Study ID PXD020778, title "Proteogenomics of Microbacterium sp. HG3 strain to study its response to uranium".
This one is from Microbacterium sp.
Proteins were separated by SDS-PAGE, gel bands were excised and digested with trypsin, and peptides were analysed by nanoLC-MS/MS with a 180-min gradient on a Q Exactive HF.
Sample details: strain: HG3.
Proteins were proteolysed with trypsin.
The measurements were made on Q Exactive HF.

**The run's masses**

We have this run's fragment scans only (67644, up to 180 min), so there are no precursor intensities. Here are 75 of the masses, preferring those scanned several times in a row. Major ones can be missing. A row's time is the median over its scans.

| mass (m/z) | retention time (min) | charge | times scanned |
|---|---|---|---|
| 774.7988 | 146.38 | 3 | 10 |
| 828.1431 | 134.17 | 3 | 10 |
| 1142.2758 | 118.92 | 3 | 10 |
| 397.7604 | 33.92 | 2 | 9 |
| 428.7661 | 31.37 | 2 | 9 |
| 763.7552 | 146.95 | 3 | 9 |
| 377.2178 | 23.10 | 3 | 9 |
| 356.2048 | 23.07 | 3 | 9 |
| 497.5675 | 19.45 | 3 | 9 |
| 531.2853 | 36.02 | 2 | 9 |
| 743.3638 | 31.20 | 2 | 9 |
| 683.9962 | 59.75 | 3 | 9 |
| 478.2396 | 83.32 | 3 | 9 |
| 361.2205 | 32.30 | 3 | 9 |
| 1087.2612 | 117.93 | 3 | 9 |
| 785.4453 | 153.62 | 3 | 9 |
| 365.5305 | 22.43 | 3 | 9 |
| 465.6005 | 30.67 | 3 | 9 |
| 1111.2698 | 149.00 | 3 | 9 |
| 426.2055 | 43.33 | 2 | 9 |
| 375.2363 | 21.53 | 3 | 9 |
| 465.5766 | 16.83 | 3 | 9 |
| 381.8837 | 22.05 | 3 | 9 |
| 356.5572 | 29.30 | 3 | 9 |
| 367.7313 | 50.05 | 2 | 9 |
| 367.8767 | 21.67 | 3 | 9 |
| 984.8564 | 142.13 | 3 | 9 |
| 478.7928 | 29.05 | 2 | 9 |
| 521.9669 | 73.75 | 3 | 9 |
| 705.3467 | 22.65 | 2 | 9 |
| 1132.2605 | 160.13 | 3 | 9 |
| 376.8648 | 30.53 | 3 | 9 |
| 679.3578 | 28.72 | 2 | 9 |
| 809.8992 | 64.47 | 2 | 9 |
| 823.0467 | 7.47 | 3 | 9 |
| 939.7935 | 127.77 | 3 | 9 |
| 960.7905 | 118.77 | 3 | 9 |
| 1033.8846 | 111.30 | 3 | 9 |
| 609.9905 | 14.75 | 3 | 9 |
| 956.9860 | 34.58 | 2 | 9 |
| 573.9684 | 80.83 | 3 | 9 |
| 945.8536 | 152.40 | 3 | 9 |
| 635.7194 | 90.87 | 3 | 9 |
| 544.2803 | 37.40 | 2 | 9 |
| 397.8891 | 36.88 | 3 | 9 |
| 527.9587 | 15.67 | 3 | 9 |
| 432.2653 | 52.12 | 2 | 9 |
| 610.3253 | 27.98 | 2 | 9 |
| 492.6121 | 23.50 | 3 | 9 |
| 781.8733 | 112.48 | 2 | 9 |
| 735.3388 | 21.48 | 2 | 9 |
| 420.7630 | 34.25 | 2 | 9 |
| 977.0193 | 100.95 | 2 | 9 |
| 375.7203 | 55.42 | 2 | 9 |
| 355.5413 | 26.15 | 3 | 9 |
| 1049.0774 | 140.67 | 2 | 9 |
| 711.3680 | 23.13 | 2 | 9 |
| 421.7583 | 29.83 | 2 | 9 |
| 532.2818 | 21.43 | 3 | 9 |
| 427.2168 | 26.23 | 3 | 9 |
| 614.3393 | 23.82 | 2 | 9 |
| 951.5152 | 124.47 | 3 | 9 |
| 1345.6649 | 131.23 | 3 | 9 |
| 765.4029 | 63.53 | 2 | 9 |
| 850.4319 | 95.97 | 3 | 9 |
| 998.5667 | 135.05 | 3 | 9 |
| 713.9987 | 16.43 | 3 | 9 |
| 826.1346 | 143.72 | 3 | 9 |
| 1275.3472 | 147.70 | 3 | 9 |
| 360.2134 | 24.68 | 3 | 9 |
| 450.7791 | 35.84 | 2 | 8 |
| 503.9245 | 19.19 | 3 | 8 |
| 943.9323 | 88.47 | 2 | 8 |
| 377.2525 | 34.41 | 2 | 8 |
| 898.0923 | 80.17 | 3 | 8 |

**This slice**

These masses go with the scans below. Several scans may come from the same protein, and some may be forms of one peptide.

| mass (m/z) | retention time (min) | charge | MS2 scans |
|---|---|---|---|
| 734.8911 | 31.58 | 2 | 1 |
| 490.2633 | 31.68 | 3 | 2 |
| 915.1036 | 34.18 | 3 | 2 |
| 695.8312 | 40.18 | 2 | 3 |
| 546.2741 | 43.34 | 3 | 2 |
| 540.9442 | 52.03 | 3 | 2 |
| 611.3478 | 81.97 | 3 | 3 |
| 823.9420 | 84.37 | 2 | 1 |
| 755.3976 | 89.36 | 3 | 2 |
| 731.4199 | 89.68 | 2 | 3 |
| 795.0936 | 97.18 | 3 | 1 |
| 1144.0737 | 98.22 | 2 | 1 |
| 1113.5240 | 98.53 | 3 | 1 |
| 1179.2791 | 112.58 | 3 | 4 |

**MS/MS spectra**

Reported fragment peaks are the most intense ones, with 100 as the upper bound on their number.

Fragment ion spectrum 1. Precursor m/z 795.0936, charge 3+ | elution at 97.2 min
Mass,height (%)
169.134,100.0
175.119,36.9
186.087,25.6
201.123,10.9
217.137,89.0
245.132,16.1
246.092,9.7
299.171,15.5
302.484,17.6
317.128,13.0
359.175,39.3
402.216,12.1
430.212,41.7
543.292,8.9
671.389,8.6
What each peak is: {"y1": 175.119, "int. NA": 186.087, "a2": 217.137, "b2": 245.132, "int. MN": 246.092, "int. NAI": 299.171, "int. MNA": 317.128, "b3": 359.175, "a4": 402.216, "b4": 430.212, "b5": 543.292, "y6": 671.389}
Candidate peptides:
1) LMNAITALLEEIRDEKAPAER [moderate]
2) LMNAITALLEELRDEKAPAER [very weak]
The sequence fits with Ile and with Leu.
Source protein: Lysophospholipid acyltransferase family protein (PWF71_09120, A0AAJ5SGR9, Microbacterium maritypicum)

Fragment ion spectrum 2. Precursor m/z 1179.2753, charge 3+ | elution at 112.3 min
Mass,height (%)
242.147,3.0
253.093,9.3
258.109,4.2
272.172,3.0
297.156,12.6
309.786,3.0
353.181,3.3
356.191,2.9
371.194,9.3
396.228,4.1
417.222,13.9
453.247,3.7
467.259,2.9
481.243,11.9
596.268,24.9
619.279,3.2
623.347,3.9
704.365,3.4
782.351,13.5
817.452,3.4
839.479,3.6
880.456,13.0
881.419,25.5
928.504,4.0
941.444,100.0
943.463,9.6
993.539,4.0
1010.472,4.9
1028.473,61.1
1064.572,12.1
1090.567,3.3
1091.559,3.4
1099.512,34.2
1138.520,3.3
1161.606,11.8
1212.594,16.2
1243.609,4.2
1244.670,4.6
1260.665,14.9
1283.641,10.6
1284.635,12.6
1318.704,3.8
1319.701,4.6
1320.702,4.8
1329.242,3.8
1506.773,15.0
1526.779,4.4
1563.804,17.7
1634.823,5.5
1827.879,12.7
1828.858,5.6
What each peak is: {"y5-NH3++": 258.109, "int. PAQ": 297.156, "int. ASPP": 353.181, "int. QVAG": 356.191, "int. QEI": 371.194, "int. VPAQ": 396.228, "y4": 417.222, "int. PAQVA": 467.259, "y6": 619.279, "b7": 704.365, "b8": 817.452, "y9": 941.444, "y10-H2O": 1010.472, "y10": 1028.473, "y11": 1099.512, "b11": 1161.606, "y12": 1212.594, "b12": 1260.665, "y13": 1283.641, "y13 13C": 1284.635}
Candidate peptides:
1) AVYPSSVIMNVVPAQVAGVQEIALASPPQSDQGGR [strong]
Probably co-isolated: TLEHDWVQQYELPVTFAAEAIVRPEEVLPR (3+), giving y2 272.172, b4 481.243, b5 596.268, b6 782.351, b7 881.419

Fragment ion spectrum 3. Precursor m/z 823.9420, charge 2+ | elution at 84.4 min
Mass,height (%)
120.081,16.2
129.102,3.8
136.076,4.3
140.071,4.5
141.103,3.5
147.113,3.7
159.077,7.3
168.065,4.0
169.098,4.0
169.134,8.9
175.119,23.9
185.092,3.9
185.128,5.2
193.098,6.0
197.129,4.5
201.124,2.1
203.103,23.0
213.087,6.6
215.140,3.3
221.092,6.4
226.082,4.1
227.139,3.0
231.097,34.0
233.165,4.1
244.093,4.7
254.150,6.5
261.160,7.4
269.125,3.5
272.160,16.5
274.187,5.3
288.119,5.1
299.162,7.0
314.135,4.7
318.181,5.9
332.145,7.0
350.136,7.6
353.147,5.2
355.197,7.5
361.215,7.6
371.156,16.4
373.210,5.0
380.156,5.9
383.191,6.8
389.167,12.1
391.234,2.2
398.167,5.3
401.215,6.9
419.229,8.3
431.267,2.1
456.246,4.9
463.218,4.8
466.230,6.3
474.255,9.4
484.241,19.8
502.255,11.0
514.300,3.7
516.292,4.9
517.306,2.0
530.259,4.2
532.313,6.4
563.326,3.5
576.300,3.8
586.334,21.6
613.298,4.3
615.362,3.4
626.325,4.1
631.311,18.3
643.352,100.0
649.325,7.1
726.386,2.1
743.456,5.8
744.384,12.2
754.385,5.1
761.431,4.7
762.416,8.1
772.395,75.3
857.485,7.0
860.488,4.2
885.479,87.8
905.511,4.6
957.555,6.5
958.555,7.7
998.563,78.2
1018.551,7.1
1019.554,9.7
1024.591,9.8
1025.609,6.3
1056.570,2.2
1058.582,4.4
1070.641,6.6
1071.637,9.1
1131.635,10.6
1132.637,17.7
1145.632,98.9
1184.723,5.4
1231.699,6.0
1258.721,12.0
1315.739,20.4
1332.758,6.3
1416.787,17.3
What each peak is: {"imm F": 120.081, "int. TG": 159.077, "y1": 175.119, "a2": 203.103, "b2-H2O": 213.087, "b2": 231.097, "int. LF-CO": 233.165, "int. TGL-H2O": 254.150, "int. LF": 261.160, "int. TGL": 272.160, "y2": 274.187, "int. ETG": 288.119, "b3-H2O": 314.135, "int. GLF": 318.181, "b3": 332.145, "b4-H2O": 371.156, "b4": 389.167, "int. TGLF": 419.229, "int. GLFL": 431.267, "a5": 474.255, "b5-H2O": 484.241, "b5": 502.255, "y5": 586.334, "y6-NH3": 626.325, "b6-H2O": 631.311, "y6": 643.352, "b6": 649.325, "y7-H2O": 754.385, "y7": 772.395, "b8-H2O": 857.485, "y8": 885.479, "y9": 998.563, "y10": 1145.632, "y11": 1258.721, "y12": 1315.739, "y13": 1416.787}
Candidate peptides:
1) TETGLFLLEGPQSVR [very strong]
Source protein: RNA methyltransferase (NMQ05_06610, A0ACD4BAA6, Microbacterium maritypicum)

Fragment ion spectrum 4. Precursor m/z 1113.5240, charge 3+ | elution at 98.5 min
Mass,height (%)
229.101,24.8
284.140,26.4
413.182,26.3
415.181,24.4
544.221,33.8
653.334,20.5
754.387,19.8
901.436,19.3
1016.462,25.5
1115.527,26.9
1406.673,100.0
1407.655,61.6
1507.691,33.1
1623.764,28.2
What each peak is: {"b2": 229.101, "int. PW": 284.140, "int. PWE": 413.182, "b3": 415.181, "b4": 544.221, "y5": 653.334, "y6": 754.387, "y7": 901.436, "y8": 1016.462, "y9": 1115.527, "y12": 1406.673, "y13": 1507.691}
Candidate peptides:
1) MPWELDGQTVALNM(+15.99)IDTPGHVDFTYEVSR picked at isotope +1 [strong]
Source protein: Elongation factor 4 (lepA, A0AAJ5VDQ4, Microbacterium maritypicum)

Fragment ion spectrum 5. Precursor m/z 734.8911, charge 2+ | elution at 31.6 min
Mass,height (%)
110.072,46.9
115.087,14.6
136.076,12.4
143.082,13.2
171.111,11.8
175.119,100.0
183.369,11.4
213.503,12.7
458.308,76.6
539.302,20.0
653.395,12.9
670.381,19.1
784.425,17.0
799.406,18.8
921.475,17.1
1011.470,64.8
What each peak is: {"a2": 115.087, "b2": 143.082, "y1": 175.119, "y4": 458.308, "y6": 670.381, "b7": 799.406, "b9": 1011.470}
Candidate peptides:
1) AAELREEPDVLAR [strong]

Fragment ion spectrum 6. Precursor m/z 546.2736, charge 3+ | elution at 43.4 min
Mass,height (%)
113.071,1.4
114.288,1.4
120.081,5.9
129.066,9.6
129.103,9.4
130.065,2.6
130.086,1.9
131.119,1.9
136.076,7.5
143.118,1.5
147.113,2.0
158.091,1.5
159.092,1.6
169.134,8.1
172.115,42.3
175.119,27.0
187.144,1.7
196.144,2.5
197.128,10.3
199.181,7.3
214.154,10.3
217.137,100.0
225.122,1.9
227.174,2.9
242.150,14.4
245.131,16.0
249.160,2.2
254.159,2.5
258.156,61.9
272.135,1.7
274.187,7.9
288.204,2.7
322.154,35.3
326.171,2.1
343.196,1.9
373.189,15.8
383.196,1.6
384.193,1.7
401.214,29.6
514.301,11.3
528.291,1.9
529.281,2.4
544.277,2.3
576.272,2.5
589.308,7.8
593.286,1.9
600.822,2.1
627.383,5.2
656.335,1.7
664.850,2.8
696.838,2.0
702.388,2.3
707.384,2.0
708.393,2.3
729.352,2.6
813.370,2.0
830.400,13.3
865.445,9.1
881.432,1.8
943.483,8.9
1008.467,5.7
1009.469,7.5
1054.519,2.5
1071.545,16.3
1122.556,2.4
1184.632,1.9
What each peak is: {"y1-NH3": 158.091, "y1": 175.119, "a2": 217.137, "b2": 245.131, "y2-CH4SO": 258.156, "y2": 322.154, "int. QIT": 343.196, "b3": 373.189, "y4-CH4SO": 529.281, "y10-CH4SO++": 544.277, "y10++": 576.272, "y4": 593.286, "b11++": 600.822, "y12-CH4SO++": 664.850, "y12++": 696.838}
Candidate peptides:
1) MLQITGVVSDRDM(+15.99)R [strong]
Source protein: Elongation factor 4 (lepA, A0AAJ5VDQ4, Microbacterium maritypicum)
Probably co-isolated: GAPRPVEADDLLPER (3+), giving b2 129.066, y3 401.214, y4 514.301, y5 627.383, b7 707.384, b10 1008.467

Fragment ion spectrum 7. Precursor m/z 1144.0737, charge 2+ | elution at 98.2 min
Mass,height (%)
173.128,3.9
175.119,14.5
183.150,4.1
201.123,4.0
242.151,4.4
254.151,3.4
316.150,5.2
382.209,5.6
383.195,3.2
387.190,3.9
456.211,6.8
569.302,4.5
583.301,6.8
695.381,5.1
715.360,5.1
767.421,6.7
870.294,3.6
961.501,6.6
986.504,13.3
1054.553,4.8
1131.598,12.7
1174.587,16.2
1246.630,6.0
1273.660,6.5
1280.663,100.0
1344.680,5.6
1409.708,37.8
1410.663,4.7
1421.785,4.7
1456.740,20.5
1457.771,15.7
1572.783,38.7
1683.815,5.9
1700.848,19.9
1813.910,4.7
What each peak is: {"a2": 173.128, "y1": 175.119, "b2": 201.123, "int. LQ": 242.151, "b3": 316.150, "b4": 387.190, "b5-H2O": 456.211, "b6-H2O": 569.302, "y5": 583.301, "b7": 715.360, "y7": 767.421, "y18++": 986.504, "y12": 1280.663, "y13": 1409.708, "y14": 1572.783, "y15-NH3": 1683.815, "y15": 1700.848, "y16": 1813.910}
Candidate peptides:
1) LSDASLQYEPETSVALGFGFR [strong]
Source protein: a variant or close relative of Elongation factor 4 (lepA, A0AAJ5VDQ4, Microbacterium maritypicum)

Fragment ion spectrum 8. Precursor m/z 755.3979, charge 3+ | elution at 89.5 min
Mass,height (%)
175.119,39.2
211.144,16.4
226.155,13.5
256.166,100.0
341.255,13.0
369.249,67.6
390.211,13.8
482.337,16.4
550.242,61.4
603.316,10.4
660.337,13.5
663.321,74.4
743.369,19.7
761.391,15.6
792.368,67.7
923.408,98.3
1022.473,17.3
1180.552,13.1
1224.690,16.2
What each peak is: {"y1": 175.119, "int. LP": 211.144, "int. PK": 226.155, "b3": 256.166, "a4": 341.255, "b4": 369.249, "y3": 390.211, "b5": 482.337, "y4": 550.242, "int. PKDYV": 603.316, "int. PKDYVG": 660.337, "y5": 663.321, "y6": 792.368, "y7": 923.408, "y8": 1022.473, "y10": 1180.552, "b12-H2O": 1224.690}
Candidate peptides:
1) AAILLPKDYVGTVMELC(+57.02)QSR [very strong]
Source protein: Elongation factor 4 (lepA, A0AAJ5VDQ4, Microbacterium maritypicum)

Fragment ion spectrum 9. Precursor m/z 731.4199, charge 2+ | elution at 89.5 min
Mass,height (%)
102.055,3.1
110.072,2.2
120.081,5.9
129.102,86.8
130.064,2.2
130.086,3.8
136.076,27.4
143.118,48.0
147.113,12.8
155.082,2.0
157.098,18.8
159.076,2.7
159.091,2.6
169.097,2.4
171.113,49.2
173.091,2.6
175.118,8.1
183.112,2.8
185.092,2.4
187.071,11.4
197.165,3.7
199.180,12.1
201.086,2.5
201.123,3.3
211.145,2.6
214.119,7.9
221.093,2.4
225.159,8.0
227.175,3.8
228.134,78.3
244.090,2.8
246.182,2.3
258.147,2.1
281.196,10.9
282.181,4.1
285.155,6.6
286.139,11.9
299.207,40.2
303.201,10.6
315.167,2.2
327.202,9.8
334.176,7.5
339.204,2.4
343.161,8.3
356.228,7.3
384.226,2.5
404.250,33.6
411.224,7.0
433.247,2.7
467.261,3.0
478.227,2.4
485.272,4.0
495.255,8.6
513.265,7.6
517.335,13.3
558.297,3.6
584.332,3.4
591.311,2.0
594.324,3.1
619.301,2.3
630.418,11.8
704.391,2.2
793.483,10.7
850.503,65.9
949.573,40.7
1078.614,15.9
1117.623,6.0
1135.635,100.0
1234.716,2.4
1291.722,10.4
What each peak is: {"imm E": 102.055, "y1-H2O": 129.102, "y1-NH3": 130.086, "imm Y": 136.076, "a2": 143.118, "y1": 147.113, "int. GV": 157.098, "int. TG": 159.076, "b2": 171.113, "int. GE": 187.071, "int. LI-CO": 199.180, "int. GVG": 214.119, "int. GY": 221.093, "int. LI": 227.175, "b3": 228.134, "y2": 246.182, "int. VGE": 286.139, "a4": 299.207, "y3": 303.201, "b4": 327.202, "int. GYL": 334.176, "int. GVGE": 343.161, "a5": 356.228, "b5": 384.226, "y4": 404.250, "int. VGYL": 433.247, "a6": 485.272, "b6-H2O": 495.255, "b6": 513.265, "y5": 517.335, "b7-H2O": 594.324, "y6": 630.418, "y7": 793.483, "y8": 850.503, "y9": 949.573, "y10": 1078.614, "y11-H2O": 1117.623, "y11": 1135.635, "y12": 1234.716, "y13": 1291.722}
Candidate peptides:
1) GLGVGEVGYLITGVK [very strong]
Source protein: Elongation factor 4 (lepA, A0AAJ5VDQ4, Microbacterium maritypicum)

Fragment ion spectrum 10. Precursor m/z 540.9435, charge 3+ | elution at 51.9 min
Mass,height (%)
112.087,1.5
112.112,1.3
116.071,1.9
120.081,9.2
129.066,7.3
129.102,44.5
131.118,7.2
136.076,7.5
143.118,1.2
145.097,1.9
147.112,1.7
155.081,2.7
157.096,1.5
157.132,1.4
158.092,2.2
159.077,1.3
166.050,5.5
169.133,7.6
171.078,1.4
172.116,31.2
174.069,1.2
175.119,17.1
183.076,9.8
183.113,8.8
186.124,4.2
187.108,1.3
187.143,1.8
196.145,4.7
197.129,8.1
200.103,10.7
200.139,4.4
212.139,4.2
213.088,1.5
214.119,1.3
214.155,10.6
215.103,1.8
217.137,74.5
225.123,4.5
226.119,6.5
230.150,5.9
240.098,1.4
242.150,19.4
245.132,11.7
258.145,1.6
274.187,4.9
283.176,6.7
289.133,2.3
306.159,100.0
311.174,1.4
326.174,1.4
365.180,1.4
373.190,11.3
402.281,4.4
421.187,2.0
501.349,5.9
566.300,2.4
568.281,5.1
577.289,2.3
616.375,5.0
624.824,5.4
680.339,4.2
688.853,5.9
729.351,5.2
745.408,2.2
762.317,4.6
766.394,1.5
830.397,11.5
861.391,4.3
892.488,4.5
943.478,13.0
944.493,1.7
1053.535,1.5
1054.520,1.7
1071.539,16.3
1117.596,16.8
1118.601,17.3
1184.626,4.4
Against scan 6, this peptide measures about 15.99 Da lighter. Recurring here: scan 6's b2, b3 and y1. Shifted by that mass, divided by the ion's charge: that scan's y2 to 306.159, y4 to 577.289, y10++ to 568.281, y12++ to 688.853.
What each peak is: {"imm R-NH3": 112.087, "int. GV-CO": 129.102, "int. GV": 157.096, "y1-NH3": 158.092, "int. TG": 159.077, "y1": 175.119, "int. VS": 187.108, "int. LQ-CO": 214.155, "a2": 217.137, "int. LQ": 242.150, "b2": 245.132, "int. TGV": 258.145, "y2-NH3": 289.133, "y2": 306.159, "b3": 373.190, "y3": 421.187, "y10++": 568.281, "y4": 577.289, "y11++": 624.824, "y12-NH3++": 680.339, "y12++": 688.853, "y6-NH3": 762.317, "y7-NH3": 861.391}
Candidate peptides:
1) MLQITGVVSDRDMR [very strong]
Source protein: Elongation factor 4 (lepA, A0AAJ5VDQ4, Microbacterium maritypicum)

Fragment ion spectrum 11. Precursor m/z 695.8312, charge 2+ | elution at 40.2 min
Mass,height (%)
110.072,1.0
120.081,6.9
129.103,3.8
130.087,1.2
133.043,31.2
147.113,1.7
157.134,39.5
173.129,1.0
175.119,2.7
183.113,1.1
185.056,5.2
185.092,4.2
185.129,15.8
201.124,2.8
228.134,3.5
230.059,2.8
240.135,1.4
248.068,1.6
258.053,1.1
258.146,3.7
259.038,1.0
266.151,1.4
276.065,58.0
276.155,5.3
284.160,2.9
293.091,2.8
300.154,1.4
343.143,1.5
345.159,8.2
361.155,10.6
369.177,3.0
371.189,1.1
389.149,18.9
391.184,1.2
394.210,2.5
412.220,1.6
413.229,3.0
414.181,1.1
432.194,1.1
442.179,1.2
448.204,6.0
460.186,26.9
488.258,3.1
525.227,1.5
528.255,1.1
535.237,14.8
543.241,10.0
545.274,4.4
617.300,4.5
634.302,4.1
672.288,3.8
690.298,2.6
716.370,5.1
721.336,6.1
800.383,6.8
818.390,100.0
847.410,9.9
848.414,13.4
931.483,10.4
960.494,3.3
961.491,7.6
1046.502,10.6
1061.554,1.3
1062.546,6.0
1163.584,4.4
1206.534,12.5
What each peak is: {"y1-H2O": 129.103, "y1-NH3": 130.087, "imm C(cam)": 133.043, "y1": 147.113, "a2": 157.134, "int. PS": 185.092, "b2": 185.129, "int. C(+57.02)D-CO": 248.068, "y2-H2O": 258.146, "int. PSV-H2O": 266.151, "int. C(+57.02)D": 276.065, "y2": 276.155, "int. PSV": 284.160, "b3": 345.159, "int. IC(+57.02)D": 389.149, "y3": 391.184, "a4": 432.194, "b4-H2O": 442.179, "y4": 448.204, "b4": 460.186, "y5": 535.237, "int. PSVSGD": 543.241, "y6": 634.302, "y7": 721.336, "y8-H2O": 800.383, "y8": 818.390, "y9": 931.483, "y10": 1046.502, "y11": 1206.534}
Candidate peptides:
1) AIC(+57.02)DIPSVSGDEK [very strong]
Probably co-isolated: AGVTTIMVEQNAR (2+), giving y1 175.119, b3 228.134, y4 488.258, y5 617.300, y6 716.370, y7 847.410, y8 960.494

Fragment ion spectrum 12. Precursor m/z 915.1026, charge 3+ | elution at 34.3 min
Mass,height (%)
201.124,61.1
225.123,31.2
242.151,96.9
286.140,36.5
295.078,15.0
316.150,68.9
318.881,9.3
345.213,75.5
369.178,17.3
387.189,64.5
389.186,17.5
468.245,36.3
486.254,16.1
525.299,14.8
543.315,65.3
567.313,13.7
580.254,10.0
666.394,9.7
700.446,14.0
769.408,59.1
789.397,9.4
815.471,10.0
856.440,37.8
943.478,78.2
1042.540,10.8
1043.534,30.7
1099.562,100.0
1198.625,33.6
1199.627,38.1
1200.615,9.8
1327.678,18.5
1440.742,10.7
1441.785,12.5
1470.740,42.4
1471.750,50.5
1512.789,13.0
What each peak is: {"b2-NH3": 225.123, "b2": 242.151, "int. EVG": 286.140, "int. M(+15.99)M(+15.99)": 295.078, "y3": 345.213, "b3": 389.186, "y5-H2O": 525.299, "y5": 543.315, "y7": 769.408, "y8": 856.440, "y9": 943.478, "y10": 1042.540, "y11": 1099.562, "y12": 1198.625, "y12 13C": 1199.627, "y13": 1327.678, "y14": 1440.742}
Candidate peptides:
1) IQM(+15.99)M(+15.99)STGANHEALEVGVSSPEPTPTK [strong]
Source protein: Elongation factor 4 (lepA, A0AAJ5VDQ4, Microbacterium maritypicum)

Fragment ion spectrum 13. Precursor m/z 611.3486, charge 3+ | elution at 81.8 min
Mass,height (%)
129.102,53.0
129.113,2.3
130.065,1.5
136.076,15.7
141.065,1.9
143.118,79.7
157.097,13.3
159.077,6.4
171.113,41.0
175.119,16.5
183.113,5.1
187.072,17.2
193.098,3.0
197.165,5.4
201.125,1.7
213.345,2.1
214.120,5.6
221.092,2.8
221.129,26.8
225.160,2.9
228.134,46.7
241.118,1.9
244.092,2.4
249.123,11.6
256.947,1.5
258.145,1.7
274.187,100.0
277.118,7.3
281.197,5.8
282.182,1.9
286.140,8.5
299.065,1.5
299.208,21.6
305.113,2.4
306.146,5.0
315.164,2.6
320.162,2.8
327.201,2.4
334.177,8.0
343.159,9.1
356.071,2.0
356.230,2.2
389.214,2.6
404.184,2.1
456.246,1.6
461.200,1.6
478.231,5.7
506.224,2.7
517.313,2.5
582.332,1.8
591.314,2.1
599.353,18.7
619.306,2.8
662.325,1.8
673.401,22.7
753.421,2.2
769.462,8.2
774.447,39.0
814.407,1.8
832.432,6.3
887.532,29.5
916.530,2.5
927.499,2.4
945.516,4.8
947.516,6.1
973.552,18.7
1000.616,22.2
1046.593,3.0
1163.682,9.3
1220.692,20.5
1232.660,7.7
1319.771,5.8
Relative to scan 9, the neutral mass is about 370.20 Da heavier. The peaks in common include that scan's b2, b3 and b4. Shifted by that mass: that scan's y1 to 517.313 (y4 here), y3 to 673.401 (y6 here), y4 to 774.447 (y7 here), y5 to 887.532 (y8 here), y6 to 1000.616 (y9 here).
What each peak is: {"int. GV-CO": 129.102, "imm R": 129.113, "imm Y": 136.076, "int. TG-H2O": 141.065, "a2": 143.118, "int. GV": 157.097, "int. TG": 159.077, "b2": 171.113, "y1": 175.119, "int. GE": 187.072, "int. GY-CO": 193.098, "int. GVG": 214.120, "int. GY": 221.092, "b3": 228.134, "int. TGV": 258.145, "y2": 274.187, "int. VGE": 286.140, "a4": 299.208, "int. VGY": 320.162, "b4": 327.201, "int. GYL": 334.177, "int. GVGE": 343.159, "y3": 389.214, "y4": 517.313, "y5-NH3": 599.353, "y6": 673.401, "y14++": 753.421, "y7": 774.447, "b9-H2O": 814.407, "y8": 887.532, "b10-H2O": 927.499, "y9": 1000.616, "y10": 1163.682, "y11": 1220.692, "y12": 1319.771}
Candidate peptides:
1) GLGVGEVGYLITGVKDVR [very strong]
Source protein: Elongation factor 4 (lepA, A0AAJ5VDQ4, Microbacterium maritypicum)

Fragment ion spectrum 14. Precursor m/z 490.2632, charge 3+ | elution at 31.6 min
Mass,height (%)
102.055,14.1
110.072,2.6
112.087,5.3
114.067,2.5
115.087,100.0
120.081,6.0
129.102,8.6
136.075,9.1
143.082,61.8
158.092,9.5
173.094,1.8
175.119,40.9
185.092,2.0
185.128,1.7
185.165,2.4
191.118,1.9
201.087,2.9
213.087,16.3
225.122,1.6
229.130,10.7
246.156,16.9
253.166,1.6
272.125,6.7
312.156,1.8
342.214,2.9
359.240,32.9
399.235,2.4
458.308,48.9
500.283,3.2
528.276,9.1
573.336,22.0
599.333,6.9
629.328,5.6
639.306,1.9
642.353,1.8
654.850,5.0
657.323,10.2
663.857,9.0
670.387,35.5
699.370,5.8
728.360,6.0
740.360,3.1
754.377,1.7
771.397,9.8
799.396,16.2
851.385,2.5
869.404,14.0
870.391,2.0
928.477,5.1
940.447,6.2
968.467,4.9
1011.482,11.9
Same neutral mass as scan 5, at another charge and at about the same time. Recurring here: scan 5's b2, b7, b9, y1, y4 and y6.
What each peak is: {"imm E": 102.055, "imm R-NH3": 112.087, "a2": 115.087, "b2": 143.082, "y1-NH3": 158.092, "int. AE-CO": 173.094, "y1": 175.119, "int. PD-CO": 185.092, "int. LA": 185.128, "int. AE": 201.087, "int. PD": 213.087, "y2-NH3": 229.130, "y2": 246.156, "b3": 272.125, "int. PDV": 312.156, "y3-NH3": 342.214, "y3": 359.240, "int. ELR": 399.235, "y4": 458.308, "int. ELRE": 528.276, "y5": 573.336, "y10++": 599.333, "y11-H2O++": 654.850, "y11++": 663.857, "y6": 670.387, "y12++": 699.370, "a7": 771.397, "b7": 799.396, "y8": 928.477, "b9": 1011.482}
Candidate peptides:
1) AAELREEPDVLAR [very strong]

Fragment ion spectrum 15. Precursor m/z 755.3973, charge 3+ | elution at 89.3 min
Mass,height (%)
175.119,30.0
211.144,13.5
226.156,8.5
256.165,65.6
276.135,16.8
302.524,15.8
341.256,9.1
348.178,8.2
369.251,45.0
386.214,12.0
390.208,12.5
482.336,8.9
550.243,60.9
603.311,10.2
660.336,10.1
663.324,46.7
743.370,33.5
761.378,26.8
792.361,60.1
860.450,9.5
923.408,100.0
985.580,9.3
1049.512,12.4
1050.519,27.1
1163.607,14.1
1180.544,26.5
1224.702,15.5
The same precursor as scan 8 and at about the same time. The peaks in common include scan 8's b5, y1, y3, y4, y5, y6, y7 and y10.
What each peak is: {"y1": 175.119, "int. LP": 211.144, "int. PK": 226.156, "b3": 256.165, "a4": 341.256, "b4": 369.251, "y3": 390.208, "b5": 482.336, "y4": 550.243, "int. PKDYV": 603.311, "int. PKDYVG": 660.336, "y5": 663.324, "y6": 792.361, "y7": 923.408, "b9": 985.580, "y10": 1180.544, "b12-H2O": 1224.702}
Candidate peptides:
1) AAILLPKDYVGTVMELC(+57.02)QSR [very strong]
Source protein: Elongation factor 4 (lepA, A0AAJ5VDQ4, Microbacterium maritypicum)

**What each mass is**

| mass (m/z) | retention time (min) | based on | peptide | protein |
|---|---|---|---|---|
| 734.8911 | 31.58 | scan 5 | AAELREEPDVLAR | - |
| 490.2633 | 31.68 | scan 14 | AAELREEPDVLAR | - |
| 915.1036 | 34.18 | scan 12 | IQM(+15.99)M(+15.99)STGANHEALEVGVSSPEPTPTK | lepA |
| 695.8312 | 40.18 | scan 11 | AIC(+57.02)DIPSVSGDEK | - |
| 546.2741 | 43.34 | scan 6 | MLQITGVVSDRDM(+15.99)R | lepA |
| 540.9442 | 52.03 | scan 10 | MLQITGVVSDRDMR | lepA |
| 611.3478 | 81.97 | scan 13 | GLGVGEVGYLITGVKDVR | lepA |
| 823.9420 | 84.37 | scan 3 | TETGLFLLEGPQSVR | RNA methyltransferase (A0ACD4BAA6) |
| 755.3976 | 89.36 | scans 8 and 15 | AAILLPKDYVGTVMELC(+57.02)QSR | lepA |
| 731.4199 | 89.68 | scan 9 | GLGVGEVGYLITGVK | lepA |
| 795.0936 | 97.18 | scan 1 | LMNAITALLEEIRDEKAPAER (I or L uncertain) | Lysophospholipid acyltransferase family protein (A0AAJ5SGR9) |
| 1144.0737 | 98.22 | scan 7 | LSDASLQYEPETSVALGFGFR | a variant or close relative of lepA |
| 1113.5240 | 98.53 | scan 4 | MPWELDGQTVALNM(+15.99)IDTPGHVDFTYEVSR picked at isotope +1 | lepA |
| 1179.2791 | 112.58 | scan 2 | AVYPSSVIMNVVPAQVAGVQEIALASPPQSDQGGR | - |

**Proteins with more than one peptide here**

- Scans 4, 6, 7, 8, 9, 10, 12, 13 and 15: 7 peptides of Elongation factor 4 (lepA, A0AAJ5VDQ4, Microbacterium maritypicum) or of its close relatives.